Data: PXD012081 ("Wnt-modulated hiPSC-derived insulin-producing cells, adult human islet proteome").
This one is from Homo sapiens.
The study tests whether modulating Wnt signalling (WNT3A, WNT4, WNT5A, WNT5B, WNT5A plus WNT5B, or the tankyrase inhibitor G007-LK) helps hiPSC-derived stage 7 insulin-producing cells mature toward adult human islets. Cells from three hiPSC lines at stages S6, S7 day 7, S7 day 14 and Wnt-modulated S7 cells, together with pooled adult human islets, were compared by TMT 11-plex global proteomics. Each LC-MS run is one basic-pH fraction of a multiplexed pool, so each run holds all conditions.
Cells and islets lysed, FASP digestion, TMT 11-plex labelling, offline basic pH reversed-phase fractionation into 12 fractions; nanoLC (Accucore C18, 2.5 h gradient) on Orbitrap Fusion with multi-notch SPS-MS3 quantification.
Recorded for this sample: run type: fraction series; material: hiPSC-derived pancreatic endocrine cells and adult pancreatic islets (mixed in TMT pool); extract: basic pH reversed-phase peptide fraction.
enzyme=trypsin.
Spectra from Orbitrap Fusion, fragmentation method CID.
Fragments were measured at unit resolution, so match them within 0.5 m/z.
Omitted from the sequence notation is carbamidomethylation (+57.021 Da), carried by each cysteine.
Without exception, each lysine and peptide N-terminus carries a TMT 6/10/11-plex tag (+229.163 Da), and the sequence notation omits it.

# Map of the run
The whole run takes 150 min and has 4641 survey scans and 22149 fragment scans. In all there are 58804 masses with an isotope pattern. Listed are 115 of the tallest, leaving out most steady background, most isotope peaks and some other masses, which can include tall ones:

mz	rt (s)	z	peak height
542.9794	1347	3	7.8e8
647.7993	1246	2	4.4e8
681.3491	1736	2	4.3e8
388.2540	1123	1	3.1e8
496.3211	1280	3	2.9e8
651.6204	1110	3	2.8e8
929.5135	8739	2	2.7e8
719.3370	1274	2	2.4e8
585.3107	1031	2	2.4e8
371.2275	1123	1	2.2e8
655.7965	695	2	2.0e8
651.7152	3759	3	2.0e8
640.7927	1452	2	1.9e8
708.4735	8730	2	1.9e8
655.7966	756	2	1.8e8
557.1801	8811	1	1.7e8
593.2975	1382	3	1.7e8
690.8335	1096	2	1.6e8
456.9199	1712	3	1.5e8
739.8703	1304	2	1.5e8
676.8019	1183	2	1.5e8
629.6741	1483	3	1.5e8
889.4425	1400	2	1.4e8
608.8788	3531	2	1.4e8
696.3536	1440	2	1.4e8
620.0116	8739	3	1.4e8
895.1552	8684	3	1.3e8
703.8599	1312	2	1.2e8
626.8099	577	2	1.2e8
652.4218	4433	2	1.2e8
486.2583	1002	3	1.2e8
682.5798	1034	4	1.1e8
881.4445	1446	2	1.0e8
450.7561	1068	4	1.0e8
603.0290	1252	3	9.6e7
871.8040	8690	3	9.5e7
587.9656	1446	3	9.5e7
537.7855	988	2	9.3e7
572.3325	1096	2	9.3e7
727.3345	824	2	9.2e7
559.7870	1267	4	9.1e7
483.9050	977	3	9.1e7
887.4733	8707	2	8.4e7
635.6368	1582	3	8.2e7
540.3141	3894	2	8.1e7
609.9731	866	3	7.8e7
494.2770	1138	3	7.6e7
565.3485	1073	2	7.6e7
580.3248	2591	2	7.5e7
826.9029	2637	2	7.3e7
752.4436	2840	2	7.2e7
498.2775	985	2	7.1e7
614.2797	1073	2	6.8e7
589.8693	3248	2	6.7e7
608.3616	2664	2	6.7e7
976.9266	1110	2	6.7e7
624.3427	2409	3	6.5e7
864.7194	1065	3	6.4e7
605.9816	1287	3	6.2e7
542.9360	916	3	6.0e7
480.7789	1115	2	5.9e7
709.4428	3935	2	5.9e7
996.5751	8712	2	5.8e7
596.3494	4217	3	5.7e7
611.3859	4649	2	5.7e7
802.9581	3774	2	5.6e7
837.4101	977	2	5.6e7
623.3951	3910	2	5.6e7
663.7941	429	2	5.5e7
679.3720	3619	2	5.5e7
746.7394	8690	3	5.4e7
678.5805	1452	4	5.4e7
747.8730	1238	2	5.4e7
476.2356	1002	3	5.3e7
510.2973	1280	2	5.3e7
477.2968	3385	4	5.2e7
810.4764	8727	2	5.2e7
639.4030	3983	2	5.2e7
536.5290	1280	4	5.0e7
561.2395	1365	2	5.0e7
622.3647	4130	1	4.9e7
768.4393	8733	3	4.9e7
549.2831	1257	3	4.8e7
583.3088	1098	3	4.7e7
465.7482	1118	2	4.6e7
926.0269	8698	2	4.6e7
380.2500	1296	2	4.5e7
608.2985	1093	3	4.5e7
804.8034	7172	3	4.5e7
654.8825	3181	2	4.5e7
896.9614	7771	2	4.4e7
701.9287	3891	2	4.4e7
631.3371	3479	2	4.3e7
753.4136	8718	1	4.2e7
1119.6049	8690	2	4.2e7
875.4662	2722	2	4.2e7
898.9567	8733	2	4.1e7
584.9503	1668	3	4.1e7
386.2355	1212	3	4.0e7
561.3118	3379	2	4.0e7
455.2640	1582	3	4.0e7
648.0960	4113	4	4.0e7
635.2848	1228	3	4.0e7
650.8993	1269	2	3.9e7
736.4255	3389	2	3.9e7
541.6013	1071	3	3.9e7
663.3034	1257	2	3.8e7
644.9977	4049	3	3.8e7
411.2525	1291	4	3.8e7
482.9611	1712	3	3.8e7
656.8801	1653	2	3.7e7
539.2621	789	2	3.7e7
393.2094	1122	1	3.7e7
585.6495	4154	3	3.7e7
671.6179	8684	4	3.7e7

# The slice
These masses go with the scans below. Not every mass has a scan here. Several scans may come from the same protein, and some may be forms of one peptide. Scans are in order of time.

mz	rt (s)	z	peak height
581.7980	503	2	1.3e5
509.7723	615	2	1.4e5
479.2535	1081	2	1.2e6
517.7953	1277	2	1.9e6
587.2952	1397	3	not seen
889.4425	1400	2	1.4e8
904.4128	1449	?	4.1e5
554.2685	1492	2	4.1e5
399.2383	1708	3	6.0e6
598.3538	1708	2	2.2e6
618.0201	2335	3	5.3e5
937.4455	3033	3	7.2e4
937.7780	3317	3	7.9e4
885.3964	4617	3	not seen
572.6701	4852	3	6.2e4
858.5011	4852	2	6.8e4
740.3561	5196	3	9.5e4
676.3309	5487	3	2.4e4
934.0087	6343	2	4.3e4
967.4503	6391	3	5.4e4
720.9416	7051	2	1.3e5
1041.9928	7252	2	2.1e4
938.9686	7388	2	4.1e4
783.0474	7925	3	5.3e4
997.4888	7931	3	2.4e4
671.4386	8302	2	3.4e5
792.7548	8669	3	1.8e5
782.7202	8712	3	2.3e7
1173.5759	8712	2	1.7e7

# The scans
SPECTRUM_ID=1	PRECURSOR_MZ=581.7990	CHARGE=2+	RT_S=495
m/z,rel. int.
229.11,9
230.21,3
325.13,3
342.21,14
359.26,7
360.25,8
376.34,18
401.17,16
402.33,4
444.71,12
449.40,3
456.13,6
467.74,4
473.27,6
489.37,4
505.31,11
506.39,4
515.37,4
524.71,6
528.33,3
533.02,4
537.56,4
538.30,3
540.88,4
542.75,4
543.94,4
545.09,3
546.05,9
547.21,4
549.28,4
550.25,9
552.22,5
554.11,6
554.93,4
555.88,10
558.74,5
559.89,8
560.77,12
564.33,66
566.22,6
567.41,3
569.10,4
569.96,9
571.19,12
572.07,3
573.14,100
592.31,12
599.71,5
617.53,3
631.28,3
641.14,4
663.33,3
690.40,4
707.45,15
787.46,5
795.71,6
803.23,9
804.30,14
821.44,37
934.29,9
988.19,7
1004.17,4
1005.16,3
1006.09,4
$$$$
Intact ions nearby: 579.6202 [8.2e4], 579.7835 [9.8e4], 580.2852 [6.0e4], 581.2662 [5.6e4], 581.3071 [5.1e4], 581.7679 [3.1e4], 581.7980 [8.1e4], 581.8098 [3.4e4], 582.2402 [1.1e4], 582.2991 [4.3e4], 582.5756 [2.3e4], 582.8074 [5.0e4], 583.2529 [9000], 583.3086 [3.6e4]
Annotated peaks:
359.26,b1
546.05,y5
547.21,y5 M+1
573.14,precursor-H2O(2+)
804.30,y7
Proposed sequence: EEENTVGR
Confidence in the match: favoured
Source protein: Fructosamine-3-kinase (FN3K, Q9H479), if the peptide is right

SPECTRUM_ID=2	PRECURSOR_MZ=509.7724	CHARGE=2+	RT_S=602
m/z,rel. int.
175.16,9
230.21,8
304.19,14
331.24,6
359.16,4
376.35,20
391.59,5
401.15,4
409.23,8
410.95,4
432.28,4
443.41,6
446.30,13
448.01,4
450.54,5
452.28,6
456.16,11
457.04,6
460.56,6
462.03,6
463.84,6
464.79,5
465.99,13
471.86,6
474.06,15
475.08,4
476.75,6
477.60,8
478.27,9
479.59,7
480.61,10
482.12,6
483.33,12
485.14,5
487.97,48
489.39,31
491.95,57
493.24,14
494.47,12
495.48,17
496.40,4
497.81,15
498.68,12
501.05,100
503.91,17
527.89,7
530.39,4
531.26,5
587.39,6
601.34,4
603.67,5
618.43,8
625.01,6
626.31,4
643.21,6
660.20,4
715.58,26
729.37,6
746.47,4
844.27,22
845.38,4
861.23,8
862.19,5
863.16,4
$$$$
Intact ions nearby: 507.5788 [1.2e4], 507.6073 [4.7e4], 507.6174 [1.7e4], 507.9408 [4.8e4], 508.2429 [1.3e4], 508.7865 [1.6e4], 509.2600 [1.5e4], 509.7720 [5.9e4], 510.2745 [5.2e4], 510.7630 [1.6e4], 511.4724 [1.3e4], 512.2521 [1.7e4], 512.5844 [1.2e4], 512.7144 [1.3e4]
Annotated peaks:
175.16,y1
331.24,b1
359.16,y3
432.28,a2
487.97,y4
501.05,precursor-H2O(2+)
531.26,b3
660.20,b4
729.37,b5-H2O
844.27,b6
845.38,b6 M+1
Proposed sequence: TEAESPR
Confidence in the match: uncertain

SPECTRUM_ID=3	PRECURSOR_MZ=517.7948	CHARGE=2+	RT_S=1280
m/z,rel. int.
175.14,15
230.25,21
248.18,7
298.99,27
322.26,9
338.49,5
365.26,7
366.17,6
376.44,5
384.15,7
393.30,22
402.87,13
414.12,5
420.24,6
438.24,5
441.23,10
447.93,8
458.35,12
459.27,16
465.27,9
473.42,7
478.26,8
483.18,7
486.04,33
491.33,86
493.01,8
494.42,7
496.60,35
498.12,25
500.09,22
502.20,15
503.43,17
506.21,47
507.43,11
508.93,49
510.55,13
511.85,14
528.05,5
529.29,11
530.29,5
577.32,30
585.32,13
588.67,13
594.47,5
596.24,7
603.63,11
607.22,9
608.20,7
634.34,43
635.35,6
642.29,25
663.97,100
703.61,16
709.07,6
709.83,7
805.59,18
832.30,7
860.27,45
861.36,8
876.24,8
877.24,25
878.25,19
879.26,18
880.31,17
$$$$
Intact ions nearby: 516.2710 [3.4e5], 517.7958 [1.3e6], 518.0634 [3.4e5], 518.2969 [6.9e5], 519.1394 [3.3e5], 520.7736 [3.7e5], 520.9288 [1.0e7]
Annotated peaks:
175.14,y1
365.26,a1
384.15,y3-NH3
393.30,b1
441.23,y4-NH3
458.35,y4
478.26,a2
506.21,b2
508.93,precursor-H2O(2+)
529.29,y5
530.29,y5 M+1
577.32,b3
634.34,b4
635.35,b4 M+1
642.29,y6
860.27,b6
861.36,b6 M+1
Proposed sequence: YLAGPER
Confidence in the match: probable
Source protein: Homeobox protein Nkx-6.1 (NKX6-1, P78426) (or a close relative)

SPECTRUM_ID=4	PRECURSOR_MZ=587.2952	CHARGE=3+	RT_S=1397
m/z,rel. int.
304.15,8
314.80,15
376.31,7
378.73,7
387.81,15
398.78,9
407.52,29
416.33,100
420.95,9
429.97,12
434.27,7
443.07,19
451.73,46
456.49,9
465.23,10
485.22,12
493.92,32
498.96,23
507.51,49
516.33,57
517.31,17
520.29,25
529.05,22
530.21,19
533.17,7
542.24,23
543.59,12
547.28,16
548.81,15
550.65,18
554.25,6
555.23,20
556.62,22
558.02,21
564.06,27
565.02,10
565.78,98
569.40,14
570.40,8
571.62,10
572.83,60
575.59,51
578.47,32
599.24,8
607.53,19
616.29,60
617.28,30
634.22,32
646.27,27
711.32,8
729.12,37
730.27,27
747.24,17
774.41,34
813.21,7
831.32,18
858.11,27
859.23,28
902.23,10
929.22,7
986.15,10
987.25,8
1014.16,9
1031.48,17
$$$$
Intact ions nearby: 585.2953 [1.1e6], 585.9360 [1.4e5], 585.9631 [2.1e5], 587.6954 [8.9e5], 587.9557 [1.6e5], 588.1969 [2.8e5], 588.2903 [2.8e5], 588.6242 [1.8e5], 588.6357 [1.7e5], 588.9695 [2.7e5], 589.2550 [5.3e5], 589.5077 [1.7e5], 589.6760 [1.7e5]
Annotated peaks: none made
Proposed sequence: unassigned

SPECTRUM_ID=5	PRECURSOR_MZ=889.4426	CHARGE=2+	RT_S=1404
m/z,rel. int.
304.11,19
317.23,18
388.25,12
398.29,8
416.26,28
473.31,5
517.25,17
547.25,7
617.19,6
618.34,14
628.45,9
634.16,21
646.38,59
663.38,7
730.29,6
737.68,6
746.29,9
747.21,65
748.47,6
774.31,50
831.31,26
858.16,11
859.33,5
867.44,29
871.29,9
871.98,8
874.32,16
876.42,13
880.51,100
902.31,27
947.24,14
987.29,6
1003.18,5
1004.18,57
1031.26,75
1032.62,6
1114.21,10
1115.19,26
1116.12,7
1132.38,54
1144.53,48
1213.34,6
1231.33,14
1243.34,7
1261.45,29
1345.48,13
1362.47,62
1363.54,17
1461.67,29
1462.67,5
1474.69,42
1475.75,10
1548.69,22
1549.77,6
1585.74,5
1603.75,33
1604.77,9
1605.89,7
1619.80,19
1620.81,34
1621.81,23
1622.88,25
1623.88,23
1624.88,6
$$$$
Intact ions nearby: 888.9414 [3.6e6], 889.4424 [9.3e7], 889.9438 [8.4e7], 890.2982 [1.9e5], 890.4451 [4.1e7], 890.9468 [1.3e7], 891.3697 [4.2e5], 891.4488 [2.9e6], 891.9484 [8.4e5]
Annotated peaks:
304.11,y2
317.23,b1
388.25,a2
398.29,b2-H2O
416.26,b2
517.25,b3
547.25,y4
617.19,y5-NH3
618.34,a4
634.16,y5
646.38,b4
730.29,y6-NH3
746.29,a5
747.21,y6
774.31,b5
831.31,b6
874.32,a7
876.42,y7
880.51,precursor-H2O(2+)
902.31,b7
947.24,y8
987.29,y9-NH3
1004.18,y9
1031.26,b8
1132.38,y10
1144.53,b9
1213.34,b10-H2O
1231.33,b10
1243.34,y11-H2O
1261.45,y11
1345.48,b11
1362.47,y12
1363.54,y12 M+1
1461.67,y13
1462.67,y13 M+1
1474.69,b12
1475.75,b12 M+1
1585.74,b13-H2O
1603.75,b13
1604.77,b13 M+1
Proposed sequence: SVTEQGAELSNEER
Confidence in the match: secure
Source protein: 14-3-3 protein zeta/delta (YWHAZ, P63104)

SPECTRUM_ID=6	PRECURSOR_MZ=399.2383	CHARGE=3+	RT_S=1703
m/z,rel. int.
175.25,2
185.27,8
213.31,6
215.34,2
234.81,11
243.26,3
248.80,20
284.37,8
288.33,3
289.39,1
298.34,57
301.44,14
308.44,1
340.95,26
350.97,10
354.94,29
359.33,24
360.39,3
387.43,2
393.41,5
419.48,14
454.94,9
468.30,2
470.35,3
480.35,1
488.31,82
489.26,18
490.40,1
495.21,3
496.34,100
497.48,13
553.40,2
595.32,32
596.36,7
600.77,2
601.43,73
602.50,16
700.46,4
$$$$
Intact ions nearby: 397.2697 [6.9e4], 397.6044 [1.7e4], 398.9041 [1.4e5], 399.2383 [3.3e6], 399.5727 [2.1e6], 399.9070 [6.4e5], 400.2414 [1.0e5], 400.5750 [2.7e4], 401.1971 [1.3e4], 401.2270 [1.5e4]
Annotated peaks:
175.25,y1
248.80,b2(2+)
288.33,y2
298.34,b3(2+)
301.44,y5(2+)
350.97,y6(2+)
354.94,b4(2+)
359.33,y3
360.39,y3 M+1
393.41,precursor-H2O(3+)
419.48,y7(2+) or b5(2+)
454.94,b6(2+)
470.35,y4-H2O
488.31,y4
489.26,y4 M+1
496.34,b2
497.48,b2 M+1
595.32,b3
596.36,b3 M+1
601.43,y5
602.50,y5 M+1
700.46,y6
Proposed sequence: EHVIEALR
Confidence in the match: secure
Source protein: Large ribosomal subunit protein uL16 (RPL10, P27635) (or a close relative)

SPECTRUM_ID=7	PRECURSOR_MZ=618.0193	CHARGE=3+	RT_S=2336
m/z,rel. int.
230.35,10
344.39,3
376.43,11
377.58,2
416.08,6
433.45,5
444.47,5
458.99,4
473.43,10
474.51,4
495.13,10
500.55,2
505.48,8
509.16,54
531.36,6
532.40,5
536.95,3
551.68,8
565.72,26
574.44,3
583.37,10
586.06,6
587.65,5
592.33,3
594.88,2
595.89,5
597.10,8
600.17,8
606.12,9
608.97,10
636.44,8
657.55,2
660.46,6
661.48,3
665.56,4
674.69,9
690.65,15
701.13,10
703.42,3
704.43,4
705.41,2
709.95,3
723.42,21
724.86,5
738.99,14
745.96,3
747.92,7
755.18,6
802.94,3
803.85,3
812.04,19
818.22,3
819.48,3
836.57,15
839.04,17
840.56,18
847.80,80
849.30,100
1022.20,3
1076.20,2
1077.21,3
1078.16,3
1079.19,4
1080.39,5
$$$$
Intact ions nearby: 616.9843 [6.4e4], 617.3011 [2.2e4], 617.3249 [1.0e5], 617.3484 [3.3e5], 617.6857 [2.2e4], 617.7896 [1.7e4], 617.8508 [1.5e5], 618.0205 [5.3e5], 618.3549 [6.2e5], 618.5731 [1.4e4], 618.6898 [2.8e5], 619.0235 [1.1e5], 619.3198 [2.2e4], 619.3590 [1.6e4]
Annotated peaks:
344.39,b1
376.43,y1
377.58,y1 M+1
473.43,b2
505.48,y2
509.16,b5(2+)
565.72,b6(2+)
600.17,b7-H2O(2+)
608.97,b7(2+)
636.44,y3
674.69,b8(2+)
690.65,y8(2+)
723.42,y4
738.99,b9(2+)
755.18,y9(2+)
836.57,y5
Proposed sequence: NEKGEISMEK
Confidence in the match: secure
Source protein: Microfibrillar-associated protein 1 (MFAP1, P55081)

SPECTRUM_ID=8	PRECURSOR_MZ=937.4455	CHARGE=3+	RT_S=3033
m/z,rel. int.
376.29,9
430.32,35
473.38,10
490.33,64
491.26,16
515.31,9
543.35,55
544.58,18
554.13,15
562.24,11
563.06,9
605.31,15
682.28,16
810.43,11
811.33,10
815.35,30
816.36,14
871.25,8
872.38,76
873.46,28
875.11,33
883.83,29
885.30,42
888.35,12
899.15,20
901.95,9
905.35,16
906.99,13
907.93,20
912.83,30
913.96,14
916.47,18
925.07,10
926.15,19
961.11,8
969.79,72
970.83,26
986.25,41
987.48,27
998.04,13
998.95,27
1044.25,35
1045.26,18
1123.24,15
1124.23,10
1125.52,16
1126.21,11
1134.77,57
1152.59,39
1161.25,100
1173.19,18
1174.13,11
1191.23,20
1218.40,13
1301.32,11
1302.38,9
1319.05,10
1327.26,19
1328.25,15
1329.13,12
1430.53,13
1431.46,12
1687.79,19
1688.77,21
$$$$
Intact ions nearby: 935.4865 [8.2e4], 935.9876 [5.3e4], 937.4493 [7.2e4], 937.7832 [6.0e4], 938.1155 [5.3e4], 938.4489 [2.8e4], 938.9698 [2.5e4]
Annotated peaks:
376.29,y1
430.32,b2
490.33,y2
491.26,y2 M+1
515.31,a3
543.35,b3
562.24,y8(2+)
605.31,y3
810.43,y12-H2O(2+)
815.35,y5
816.36,y5 M+1
872.38,y6
873.46,y6 M+1
875.11,y13-H2O(2+)
883.83,y13(2+)
912.83,b13(2+)
961.11,b14-H2O(2+)
969.79,b14(2+)
986.25,y7
1044.25,b7
1045.26,b7 M+1
1125.52,y17-H2O(2+)
1134.77,y17(2+)
1161.25,b18(2+)
1191.23,y18(2+)
1218.40,b19(2+)
1430.53,b10
1431.46,b10 M+1
1687.79,b12
1688.77,b12 M+1
Proposed sequence: AEIPCEDEQEQEHNGPLDNK
Confidence in the match: secure
Source protein: SRSF protein kinase 1 (SRPK1, Q96SB4)

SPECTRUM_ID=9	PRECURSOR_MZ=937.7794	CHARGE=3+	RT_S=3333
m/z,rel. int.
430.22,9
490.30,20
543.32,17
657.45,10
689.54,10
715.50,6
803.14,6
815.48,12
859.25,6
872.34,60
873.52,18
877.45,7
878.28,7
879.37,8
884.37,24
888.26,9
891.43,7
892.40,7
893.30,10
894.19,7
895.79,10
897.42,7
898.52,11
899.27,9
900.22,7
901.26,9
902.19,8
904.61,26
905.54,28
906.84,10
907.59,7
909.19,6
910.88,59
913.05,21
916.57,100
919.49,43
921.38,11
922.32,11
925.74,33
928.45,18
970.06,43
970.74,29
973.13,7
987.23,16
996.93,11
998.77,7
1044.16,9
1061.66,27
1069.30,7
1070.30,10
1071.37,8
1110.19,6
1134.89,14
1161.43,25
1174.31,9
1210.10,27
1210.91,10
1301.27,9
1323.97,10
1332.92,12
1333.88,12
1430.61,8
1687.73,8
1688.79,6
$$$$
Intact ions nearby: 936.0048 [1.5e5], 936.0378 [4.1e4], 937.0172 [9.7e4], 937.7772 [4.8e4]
Compared with scan 8, this peptide measures about 1.00 Da heavier. Recurring here: that scan's b12, b13(2+), b14(2+), b18(2+), y2, y5, y6 and y17(2+).
Annotated peaks:
430.22,b2
490.30,y2
543.32,b3
815.48,y5
872.34,y6
873.52,y6 M+1
884.37,y13(2+)
913.05,b13(2+)
970.06,b14(2+)
998.77,b15(2+)
1134.89,y17(2+)
1161.43,b18(2+)
1430.61,b10
1687.73,b12
1688.79,b12 M+1
Proposed sequence: AEIPCEDEQEQEHN(+0.98)GPLDNK
Confidence in the match: probable
Source protein: SRSF protein kinase 1 (SRPK1, Q96SB4)

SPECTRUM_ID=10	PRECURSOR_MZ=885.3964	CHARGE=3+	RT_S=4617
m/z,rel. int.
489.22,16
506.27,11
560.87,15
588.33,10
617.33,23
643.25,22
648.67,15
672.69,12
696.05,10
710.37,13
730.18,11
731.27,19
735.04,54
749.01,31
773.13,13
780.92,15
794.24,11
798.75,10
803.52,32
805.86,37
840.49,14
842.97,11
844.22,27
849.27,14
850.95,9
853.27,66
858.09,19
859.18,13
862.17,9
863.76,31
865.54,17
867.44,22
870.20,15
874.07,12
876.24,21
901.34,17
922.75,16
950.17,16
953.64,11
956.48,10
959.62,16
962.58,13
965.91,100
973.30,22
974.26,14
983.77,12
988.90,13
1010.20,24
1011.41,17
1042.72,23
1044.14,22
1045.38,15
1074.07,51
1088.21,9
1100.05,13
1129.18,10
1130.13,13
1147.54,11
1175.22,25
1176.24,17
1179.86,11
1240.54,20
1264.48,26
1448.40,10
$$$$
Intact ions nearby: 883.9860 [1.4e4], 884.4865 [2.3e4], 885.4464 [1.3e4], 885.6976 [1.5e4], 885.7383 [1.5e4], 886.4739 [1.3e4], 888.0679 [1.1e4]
Annotated peaks:
489.22,y4
710.37,b11(2+)
730.18,y6
731.27,b5
805.86,y13(2+)
844.22,b6
962.58,y16(2+) or b15(2+)
973.30,b7
1088.21,y9
1175.22,b9
1176.24,b9 M+1
1240.54,b20(2+)
Proposed sequence: ETVGDLEAMN(+0.98)EM(+15.99)NDELQENAR
Confidence in the match: probable
Alternative assignments: ETVGDLEAMNEM(+15.99)N(+0.98)DELQENAR - outside chance
The peaks do not settle the modification site.
Source protein: Dynactin subunit 1 (DCTN1, Q14203)

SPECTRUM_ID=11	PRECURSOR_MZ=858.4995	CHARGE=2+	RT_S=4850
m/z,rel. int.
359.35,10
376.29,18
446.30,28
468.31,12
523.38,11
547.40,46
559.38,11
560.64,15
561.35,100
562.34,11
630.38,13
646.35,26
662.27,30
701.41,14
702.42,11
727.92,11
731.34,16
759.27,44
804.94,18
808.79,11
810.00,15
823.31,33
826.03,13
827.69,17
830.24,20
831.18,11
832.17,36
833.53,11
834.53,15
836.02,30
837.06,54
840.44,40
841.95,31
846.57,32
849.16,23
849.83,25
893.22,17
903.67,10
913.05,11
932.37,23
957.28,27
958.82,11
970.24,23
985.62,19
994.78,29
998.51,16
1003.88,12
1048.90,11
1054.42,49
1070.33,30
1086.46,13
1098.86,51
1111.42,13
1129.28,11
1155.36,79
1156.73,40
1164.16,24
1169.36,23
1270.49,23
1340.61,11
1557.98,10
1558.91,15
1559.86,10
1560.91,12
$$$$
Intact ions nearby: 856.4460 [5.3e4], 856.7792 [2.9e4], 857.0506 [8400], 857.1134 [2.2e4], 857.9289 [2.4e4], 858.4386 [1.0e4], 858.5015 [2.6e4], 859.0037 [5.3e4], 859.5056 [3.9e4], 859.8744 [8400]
Annotated peaks:
376.29,y1
547.40,y3
561.35,b3
562.34,b3 M+1
646.35,y4
662.27,b4
759.27,y5 or b5
849.16,precursor-H2O(2+)
957.28,b7 or y7
1054.42,y8
1070.33,b8
1155.36,y9
1169.36,b9
1270.49,y10
1340.61,b11
Proposed sequence: TDDTPVVLVGNK
Confidence in the match: secure
Source protein: GTP-binding protein Rit1 (RIT1, Q92963)

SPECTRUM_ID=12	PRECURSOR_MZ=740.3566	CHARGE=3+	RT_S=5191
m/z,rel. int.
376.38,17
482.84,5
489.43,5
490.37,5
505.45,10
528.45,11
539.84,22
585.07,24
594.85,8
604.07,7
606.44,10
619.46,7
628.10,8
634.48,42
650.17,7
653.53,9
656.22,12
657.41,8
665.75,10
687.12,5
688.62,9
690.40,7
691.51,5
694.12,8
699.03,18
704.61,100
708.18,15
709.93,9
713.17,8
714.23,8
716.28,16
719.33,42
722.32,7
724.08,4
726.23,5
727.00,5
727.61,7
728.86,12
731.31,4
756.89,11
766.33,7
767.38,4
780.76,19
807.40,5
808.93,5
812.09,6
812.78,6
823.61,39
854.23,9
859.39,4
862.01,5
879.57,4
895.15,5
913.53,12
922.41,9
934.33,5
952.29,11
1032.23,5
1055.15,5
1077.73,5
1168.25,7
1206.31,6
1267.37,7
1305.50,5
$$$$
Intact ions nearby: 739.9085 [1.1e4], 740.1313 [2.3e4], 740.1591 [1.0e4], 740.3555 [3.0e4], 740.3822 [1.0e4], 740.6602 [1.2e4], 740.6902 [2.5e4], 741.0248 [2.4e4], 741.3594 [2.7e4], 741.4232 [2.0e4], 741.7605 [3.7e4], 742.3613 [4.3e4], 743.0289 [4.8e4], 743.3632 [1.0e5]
Annotated peaks:
376.38,y1
505.45,y2
528.45,b6(2+)
585.07,b7(2+)
606.44,y3
634.48,b8(2+)
699.03,b9(2+)
807.40,b11(2+)
823.61,y5
913.53,b13-H2O(2+)
922.41,b13(2+) or y13-H2O(2+)
Proposed sequence: QDMYQCLVEGCTEK
Confidence in the match: secure
Source protein: Zinc finger protein 511 (ZNF511, Q8NB15)

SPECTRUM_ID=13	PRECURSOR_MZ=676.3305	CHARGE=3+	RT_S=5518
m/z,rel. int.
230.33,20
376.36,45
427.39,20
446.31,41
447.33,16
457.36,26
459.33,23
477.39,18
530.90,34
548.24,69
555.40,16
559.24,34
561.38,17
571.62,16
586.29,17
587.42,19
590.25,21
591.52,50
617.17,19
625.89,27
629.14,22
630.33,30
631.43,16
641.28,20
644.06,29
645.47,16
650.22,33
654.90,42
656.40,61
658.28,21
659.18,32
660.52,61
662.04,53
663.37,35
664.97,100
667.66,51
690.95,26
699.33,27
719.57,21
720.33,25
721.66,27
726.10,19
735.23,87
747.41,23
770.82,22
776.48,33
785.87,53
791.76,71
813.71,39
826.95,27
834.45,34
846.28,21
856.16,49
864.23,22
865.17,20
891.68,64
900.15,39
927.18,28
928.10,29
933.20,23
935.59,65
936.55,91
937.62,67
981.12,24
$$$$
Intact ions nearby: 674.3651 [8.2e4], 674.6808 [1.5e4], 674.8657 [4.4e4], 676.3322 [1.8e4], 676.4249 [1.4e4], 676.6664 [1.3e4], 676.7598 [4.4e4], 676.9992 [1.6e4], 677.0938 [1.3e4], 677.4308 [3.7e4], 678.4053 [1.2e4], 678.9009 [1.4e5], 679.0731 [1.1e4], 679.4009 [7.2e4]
Annotated peaks:
446.31,y4
447.33,y4 M+1
559.24,y5
561.38,b3
591.52,b8(2+)
625.89,b9-H2O(2+)
630.33,y6
631.43,y6 M+1
699.33,b10(2+)
735.23,b11(2+)
791.76,b12(2+)
846.28,y8
856.16,y15(2+) or b13(2+)
891.68,b14(2+)
927.18,b15(2+)
Proposed sequence: SDEYEQLSSEALEAAR
Confidence in the match: probable
Source protein: Large ribosomal subunit protein uL16 (RPL10, P27635) (or a close relative)

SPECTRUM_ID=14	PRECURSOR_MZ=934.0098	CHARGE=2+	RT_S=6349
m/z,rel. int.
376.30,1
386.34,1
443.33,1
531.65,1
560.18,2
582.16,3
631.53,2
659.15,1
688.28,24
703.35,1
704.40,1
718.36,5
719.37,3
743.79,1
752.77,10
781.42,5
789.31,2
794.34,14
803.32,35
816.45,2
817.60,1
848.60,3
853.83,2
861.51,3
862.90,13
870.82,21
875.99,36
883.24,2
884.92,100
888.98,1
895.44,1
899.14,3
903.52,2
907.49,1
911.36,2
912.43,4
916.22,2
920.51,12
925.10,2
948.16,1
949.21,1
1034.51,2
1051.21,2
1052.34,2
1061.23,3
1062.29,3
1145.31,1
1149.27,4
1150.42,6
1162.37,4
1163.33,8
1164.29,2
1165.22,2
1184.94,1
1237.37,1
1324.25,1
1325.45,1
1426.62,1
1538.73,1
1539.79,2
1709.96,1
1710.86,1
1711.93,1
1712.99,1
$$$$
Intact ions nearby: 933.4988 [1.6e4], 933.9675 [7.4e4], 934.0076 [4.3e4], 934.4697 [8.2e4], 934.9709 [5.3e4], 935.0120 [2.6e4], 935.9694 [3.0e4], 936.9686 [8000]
Annotated peaks:
631.53,y4
718.36,y5
719.37,y5 M+1
903.52,y7-NH3
920.51,y7
Proposed sequence: VLTCIMSDSPSAK
Confidence in the match: probable
Source protein: Neurobeachin-like protein 2 (NBEAL2, Q6ZNJ1)

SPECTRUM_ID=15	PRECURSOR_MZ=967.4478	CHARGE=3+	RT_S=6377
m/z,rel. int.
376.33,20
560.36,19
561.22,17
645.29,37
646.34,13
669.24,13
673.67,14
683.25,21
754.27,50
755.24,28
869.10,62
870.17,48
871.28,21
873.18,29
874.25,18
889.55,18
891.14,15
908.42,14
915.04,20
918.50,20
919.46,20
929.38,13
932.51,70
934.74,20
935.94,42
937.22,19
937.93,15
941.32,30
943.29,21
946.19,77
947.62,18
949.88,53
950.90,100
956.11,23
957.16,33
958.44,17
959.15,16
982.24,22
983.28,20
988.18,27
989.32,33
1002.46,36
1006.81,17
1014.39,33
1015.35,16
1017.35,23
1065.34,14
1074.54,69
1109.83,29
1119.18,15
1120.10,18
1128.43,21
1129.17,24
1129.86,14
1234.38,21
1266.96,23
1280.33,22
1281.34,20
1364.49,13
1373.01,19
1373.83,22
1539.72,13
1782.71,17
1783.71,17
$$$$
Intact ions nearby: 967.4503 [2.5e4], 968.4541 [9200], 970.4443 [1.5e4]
Annotated peaks:
560.36,y7(2+)
645.29,b4
646.34,b4 M+1
683.25,y3
754.27,y4
755.24,y4 M+1
869.10,y5
873.18,b6
874.25,b6 M+1
891.14,b13(2+)
950.90,b14-H2O(2+)
957.16,y13(2+)
982.24,y6
988.18,b7
1014.39,y14(2+)
1109.83,b17(2+)
1119.18,y7 or y16-H2O(2+)
1128.43,y16(2+)
1234.38,y8
1280.33,b9
1281.34,b9 M+1
Proposed sequence: NSVDLDDYEEEQDHLDACFK
Confidence in the match: secure
Source protein: Lysine-specific demethylase PHF2 (PHF2, O75151)

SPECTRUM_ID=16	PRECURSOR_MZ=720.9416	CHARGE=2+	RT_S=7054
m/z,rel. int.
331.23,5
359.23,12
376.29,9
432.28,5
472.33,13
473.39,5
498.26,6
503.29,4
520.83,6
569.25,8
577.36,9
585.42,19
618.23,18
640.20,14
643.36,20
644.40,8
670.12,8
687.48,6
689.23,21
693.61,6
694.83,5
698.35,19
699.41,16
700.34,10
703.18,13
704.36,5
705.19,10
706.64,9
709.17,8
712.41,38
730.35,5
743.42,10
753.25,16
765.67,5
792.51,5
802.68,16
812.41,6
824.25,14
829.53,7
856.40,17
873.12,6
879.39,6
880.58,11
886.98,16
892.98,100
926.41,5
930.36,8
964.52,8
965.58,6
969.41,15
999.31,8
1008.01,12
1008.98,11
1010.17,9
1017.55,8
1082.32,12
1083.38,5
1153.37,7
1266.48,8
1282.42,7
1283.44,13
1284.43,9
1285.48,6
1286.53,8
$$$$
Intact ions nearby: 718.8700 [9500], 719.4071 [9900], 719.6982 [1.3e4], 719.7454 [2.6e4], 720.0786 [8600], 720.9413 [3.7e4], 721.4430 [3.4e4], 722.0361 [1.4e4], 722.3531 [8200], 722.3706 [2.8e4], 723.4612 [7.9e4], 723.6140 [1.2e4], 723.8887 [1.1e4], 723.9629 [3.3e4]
Annotated peaks:
331.23,a1
359.23,b1
472.33,b2
473.39,b2 M+1
498.26,y4-NH3
585.42,b3
698.35,b4
743.42,y6
812.41,b5
856.40,y7
926.41,b6
969.41,y8
Proposed sequence: ELLLNNNLLR
Confidence in the match: secure
Source protein: CCR4-NOT transcription complex subunit 6-like (CNOT6L, Q96LI5)

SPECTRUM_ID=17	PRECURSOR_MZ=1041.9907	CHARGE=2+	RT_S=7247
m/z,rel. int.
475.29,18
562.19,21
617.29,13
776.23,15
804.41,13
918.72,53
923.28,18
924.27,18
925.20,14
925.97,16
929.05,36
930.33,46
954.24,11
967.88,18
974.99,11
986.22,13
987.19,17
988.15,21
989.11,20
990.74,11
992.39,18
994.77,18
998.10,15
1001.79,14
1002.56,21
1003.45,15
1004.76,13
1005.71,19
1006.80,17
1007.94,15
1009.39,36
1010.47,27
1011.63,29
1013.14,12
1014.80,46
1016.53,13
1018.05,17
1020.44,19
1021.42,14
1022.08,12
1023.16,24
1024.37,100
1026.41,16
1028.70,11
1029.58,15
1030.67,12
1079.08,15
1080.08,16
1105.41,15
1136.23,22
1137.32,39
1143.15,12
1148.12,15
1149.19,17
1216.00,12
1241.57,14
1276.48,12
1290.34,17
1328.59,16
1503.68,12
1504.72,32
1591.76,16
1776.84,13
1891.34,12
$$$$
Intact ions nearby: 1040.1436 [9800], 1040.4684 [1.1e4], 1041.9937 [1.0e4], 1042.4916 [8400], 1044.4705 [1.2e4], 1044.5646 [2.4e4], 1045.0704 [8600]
Annotated peaks: none made
Proposed sequence: not identified

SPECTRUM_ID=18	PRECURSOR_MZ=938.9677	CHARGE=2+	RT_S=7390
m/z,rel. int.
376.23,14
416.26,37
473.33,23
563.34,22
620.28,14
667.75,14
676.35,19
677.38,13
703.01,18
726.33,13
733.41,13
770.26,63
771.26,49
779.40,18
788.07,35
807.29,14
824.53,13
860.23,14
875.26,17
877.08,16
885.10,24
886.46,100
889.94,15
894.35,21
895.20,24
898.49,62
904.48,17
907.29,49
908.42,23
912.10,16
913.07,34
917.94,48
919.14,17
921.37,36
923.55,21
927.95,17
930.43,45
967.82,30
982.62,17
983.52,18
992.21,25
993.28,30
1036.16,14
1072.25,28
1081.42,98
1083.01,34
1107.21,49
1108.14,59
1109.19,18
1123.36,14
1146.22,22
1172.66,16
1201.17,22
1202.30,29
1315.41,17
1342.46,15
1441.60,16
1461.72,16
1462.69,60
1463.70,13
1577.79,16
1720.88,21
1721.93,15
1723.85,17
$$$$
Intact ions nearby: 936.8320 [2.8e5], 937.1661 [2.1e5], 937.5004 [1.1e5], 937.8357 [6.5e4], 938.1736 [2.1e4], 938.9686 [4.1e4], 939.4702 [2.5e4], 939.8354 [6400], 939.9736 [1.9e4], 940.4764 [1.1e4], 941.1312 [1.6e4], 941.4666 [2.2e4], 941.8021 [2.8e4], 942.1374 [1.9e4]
Annotated peaks:
416.26,b2
676.35,b4
770.26,y6
860.23,b6-NH3
877.08,b6
885.10,y7
992.21,b7
1107.21,b8
1201.17,y10
Proposed sequence: ADFLSNDDYAVYVR
Confidence in the match: probable
Source protein: E3 ubiquitin-protein ligase HERC2 (HERC2, O95714)

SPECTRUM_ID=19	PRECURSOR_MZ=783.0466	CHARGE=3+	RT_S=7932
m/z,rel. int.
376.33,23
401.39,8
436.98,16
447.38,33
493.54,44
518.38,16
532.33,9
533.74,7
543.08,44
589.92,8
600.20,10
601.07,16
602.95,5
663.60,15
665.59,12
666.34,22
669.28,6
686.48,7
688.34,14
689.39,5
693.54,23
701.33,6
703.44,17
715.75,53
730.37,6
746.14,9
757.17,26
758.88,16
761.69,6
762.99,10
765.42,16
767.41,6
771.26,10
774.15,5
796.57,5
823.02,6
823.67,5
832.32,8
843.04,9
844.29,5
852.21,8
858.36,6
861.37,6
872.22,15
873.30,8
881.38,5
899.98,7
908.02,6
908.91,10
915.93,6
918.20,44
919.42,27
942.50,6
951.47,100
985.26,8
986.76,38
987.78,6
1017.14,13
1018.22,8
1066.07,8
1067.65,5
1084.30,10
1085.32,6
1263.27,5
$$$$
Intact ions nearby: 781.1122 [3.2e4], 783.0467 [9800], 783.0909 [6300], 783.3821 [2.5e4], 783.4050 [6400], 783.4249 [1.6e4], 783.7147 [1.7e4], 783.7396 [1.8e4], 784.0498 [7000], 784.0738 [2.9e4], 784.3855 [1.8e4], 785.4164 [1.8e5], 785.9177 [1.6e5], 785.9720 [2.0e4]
Annotated peaks:
532.33,y4
600.20,b9(2+)
601.07,b3
665.59,b10(2+)
688.34,y6
689.39,y6 M+1
715.75,b11(2+)
730.37,b4
872.22,b6
873.30,b6 M+1
918.20,y8
985.26,b7
1017.14,y9
1018.22,y9 M+1
1084.30,b8
1085.32,b8 M+1
1263.27,y11
Proposed sequence: DQQEAALVDMVN(+0.98)DGVEDLR
Confidence in the match: uncertain
Source protein: Glutathione S-transferase P (GSTP1, P09211), if the peptide is right

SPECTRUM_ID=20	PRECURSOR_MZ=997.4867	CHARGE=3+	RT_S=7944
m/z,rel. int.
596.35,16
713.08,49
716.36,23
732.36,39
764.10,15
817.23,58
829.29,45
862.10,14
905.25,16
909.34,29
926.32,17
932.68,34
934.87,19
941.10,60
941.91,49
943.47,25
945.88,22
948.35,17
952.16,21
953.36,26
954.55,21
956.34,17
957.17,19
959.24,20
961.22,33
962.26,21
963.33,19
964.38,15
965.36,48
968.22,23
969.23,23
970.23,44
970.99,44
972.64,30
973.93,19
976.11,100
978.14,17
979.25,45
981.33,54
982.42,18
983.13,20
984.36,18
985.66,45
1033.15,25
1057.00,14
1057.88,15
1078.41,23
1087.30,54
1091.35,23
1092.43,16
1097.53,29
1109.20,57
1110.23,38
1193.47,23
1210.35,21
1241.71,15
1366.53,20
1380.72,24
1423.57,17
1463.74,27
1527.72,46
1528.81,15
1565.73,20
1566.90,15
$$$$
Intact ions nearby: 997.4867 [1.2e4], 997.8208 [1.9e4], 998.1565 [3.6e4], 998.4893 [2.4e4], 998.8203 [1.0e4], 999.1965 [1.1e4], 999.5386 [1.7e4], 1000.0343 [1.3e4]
Annotated peaks:
596.35,b3
732.36,b11(2+)
764.10,y13(2+)
817.23,y7
829.29,y14(2+)
909.34,b6
941.10,y16(2+)
979.25,b15(2+)
1033.15,y9
1078.41,b17-H2O(2+)
1087.30,b17(2+)
1463.74,b11
1527.72,y13
1528.81,y13 M+1
Proposed sequence: NHN(+0.98)SLLSLPQEPYSFSEPAQQAM(+15.99)R
Confidence in the match: outside chance
Alternative assignments: N(+0.98)HNSLLSLPQEPYSFSEPAQQAM(+15.99)R - outside chance
The peaks do not settle the modification site.
Source protein: Lysosomal alpha-glucosidase (GAA, P10253), if the peptide is right

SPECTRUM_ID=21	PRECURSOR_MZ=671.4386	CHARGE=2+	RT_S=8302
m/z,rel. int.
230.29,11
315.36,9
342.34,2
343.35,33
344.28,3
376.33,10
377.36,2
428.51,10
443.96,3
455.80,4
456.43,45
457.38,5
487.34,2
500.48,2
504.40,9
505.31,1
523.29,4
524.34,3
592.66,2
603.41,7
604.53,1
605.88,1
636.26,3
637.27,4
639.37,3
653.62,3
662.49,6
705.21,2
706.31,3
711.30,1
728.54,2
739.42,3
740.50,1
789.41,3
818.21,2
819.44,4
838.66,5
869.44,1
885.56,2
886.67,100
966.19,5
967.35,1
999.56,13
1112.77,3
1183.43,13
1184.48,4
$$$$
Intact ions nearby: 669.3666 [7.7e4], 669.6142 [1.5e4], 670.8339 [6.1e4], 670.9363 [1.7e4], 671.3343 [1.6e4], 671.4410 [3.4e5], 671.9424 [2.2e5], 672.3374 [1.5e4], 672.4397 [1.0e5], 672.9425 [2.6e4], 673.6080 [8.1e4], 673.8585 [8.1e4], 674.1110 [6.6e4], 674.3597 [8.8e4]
Annotated peaks:
315.36,a1
343.35,b1
376.33,y1
377.36,y1 M+1
428.51,a2
443.96,y5(2+)
456.43,b2
457.38,b2 M+1
500.48,y6(2+)
504.40,y2
505.31,y2 M+1
603.41,y3
604.53,y3 M+1
662.49,precursor-H2O(2+)
739.42,b4
740.50,b4 M+1
789.41,y4
838.66,b5
886.67,y5
999.56,y6
Proposed sequence: LIPWVQK
Confidence in the match: secure
Source protein: Prohibitin 1 (PHB1, P35232) (or a close relative)

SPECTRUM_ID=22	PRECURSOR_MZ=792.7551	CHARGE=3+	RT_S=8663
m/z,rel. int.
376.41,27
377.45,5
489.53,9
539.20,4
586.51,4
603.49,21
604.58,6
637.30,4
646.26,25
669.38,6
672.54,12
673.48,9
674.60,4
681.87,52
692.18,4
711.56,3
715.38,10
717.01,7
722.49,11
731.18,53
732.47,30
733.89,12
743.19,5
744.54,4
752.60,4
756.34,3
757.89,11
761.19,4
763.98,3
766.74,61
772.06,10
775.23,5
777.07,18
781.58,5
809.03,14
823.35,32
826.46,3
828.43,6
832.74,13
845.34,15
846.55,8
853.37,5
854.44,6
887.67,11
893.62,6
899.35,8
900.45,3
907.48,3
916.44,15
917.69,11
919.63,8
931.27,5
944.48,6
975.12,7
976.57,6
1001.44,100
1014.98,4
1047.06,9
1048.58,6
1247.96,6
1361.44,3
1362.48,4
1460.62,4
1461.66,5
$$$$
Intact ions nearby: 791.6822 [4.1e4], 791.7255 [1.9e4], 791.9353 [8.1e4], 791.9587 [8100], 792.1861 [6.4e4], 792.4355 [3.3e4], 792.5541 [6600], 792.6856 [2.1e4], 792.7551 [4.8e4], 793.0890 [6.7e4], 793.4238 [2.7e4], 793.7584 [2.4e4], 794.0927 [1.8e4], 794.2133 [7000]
Annotated peaks:
376.41,y1
377.45,y1 M+1
489.53,y2
603.49,y3
604.58,y3 M+1
646.26,b8(2+)
669.38,b3
672.54,b9-H2O(2+)
715.38,y4-NH3
731.18,b10(2+)
732.47,y4
756.34,b4
766.74,b11(2+)
823.35,b12(2+)
828.43,y5-NH3
845.34,y5 or y13-H2O(2+)
854.44,y13(2+)
887.67,b13(2+)
916.44,y6
919.63,b5
944.48,b14(2+)
1001.44,b15(2+)
1460.62,b10
Proposed sequence: EFYSYQNEAVAIENIK
Confidence in the match: secure
Source protein: Microsomal triglyceride transfer protein large subunit (MTTP, P55157)

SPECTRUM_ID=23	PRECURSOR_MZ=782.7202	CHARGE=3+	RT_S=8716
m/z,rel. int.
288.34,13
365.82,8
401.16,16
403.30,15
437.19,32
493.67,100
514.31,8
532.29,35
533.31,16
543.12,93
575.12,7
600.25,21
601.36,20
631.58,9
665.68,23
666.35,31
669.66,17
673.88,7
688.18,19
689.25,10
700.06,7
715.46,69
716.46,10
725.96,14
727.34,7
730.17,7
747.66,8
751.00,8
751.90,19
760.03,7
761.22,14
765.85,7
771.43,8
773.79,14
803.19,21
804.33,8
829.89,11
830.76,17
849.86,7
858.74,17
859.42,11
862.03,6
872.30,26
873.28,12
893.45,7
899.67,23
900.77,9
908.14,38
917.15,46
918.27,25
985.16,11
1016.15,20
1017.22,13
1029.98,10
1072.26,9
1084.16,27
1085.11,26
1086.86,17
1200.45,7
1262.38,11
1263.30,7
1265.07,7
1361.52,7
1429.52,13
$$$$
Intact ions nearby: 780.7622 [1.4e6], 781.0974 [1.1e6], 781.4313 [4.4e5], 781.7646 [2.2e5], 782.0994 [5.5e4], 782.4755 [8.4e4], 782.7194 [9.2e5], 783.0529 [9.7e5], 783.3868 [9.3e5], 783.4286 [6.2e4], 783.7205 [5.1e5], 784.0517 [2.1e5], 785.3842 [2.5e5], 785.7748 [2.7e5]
Annotated peaks:
401.16,b5(2+)
403.30,y3
532.29,y4
533.31,y4 M+1
600.25,b9(2+)
631.58,y11(2+)
665.68,b10(2+)
688.18,y6
689.25,y6 M+1
715.46,b11(2+)
730.17,b4
773.79,y14(2+)
803.19,y7
804.33,y7 M+1
829.89,b13(2+)
858.74,b14(2+)
872.30,b6
908.14,b15(2+)
917.15,y8
918.27,y8 M+1
985.16,b7
1016.15,y9
1017.22,y9 M+1
1029.98,b17(2+)
1086.86,b18(2+)
1262.38,y11
1263.30,y11 M+1
1361.52,y12
1429.52,b11
Proposed sequence: DQQEAALVDMVNDGVEDLR
Confidence in the match: secure
Source protein: Glutathione S-transferase P (GSTP1, P09211)

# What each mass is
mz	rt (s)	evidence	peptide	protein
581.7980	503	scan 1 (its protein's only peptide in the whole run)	EEENTVGR (uncertain)	FN3K, if the peptide is right (rests on one peptide)
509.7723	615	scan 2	TEAESPR (uncertain)	-
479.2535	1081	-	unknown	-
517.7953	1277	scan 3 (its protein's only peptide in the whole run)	YLAGPER	NKX6-1 (or a close relative) (rests on one peptide)
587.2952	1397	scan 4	unknown	-
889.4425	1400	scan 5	SVTEQGAELSNEER	YWHAZ
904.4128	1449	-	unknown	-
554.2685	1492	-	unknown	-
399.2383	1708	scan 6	EHVIEALR	RPL10 (or a close relative)
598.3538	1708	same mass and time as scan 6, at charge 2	EHVIEALR	RPL10 (or a close relative)
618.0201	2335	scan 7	NEKGEISMEK	MFAP1
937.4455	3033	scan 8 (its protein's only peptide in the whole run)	AEIPCEDEQEQEHNGPLDNK	SRPK1 (rests on one peptide)
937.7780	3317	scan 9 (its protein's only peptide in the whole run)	AEIPCEDEQEQEHN(+0.98)GPLDNK	SRPK1 (rests on one peptide)
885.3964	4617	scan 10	ETVGDLEAMN(+0.98)EM(+15.99)NDELQENAR (site uncertain)	DCTN1
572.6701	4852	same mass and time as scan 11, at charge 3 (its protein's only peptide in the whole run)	TDDTPVVLVGNK	RIT1 (rests on one peptide)
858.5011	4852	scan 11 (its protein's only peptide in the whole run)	TDDTPVVLVGNK	RIT1 (rests on one peptide)
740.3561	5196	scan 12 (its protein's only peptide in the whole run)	QDMYQCLVEGCTEK	ZNF511 (rests on one peptide)
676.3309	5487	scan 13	SDEYEQLSSEALEAAR	RPL10 (or a close relative)
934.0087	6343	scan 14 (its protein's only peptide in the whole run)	VLTCIMSDSPSAK	NBEAL2 (rests on one peptide)
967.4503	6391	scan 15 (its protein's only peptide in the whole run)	NSVDLDDYEEEQDHLDACFK	PHF2 (rests on one peptide)
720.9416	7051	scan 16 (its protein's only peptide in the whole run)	ELLLNNNLLR	CNOT6L (rests on one peptide)
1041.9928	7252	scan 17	unknown	-
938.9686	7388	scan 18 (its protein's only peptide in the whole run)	ADFLSNDDYAVYVR	HERC2 (rests on one peptide)
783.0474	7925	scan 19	DQQEAALVDMVN(+0.98)DGVEDLR (only a guess)	GSTP1, if the peptide is right
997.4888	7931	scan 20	NHN(+0.98)SLLSLPQEPYSFSEPAQQAM(+15.99)R (only a guess)	GAA, if the peptide is right
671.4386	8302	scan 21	LIPWVQK	PHB1 (or a close relative)
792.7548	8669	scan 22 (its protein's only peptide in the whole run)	EFYSYQNEAVAIENIK	MTTP (rests on one peptide)
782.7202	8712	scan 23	DQQEAALVDMVNDGVEDLR	GSTP1
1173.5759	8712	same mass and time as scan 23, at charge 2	DQQEAALVDMVNDGVEDLR	GSTP1

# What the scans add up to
- Scans 6 and 13: 2 peptides of Large ribosomal subunit protein uL16 (RPL10, P27635). These scans cover residues 54-69 and 146-153 of its 214 residues. Each could also come from a close relative.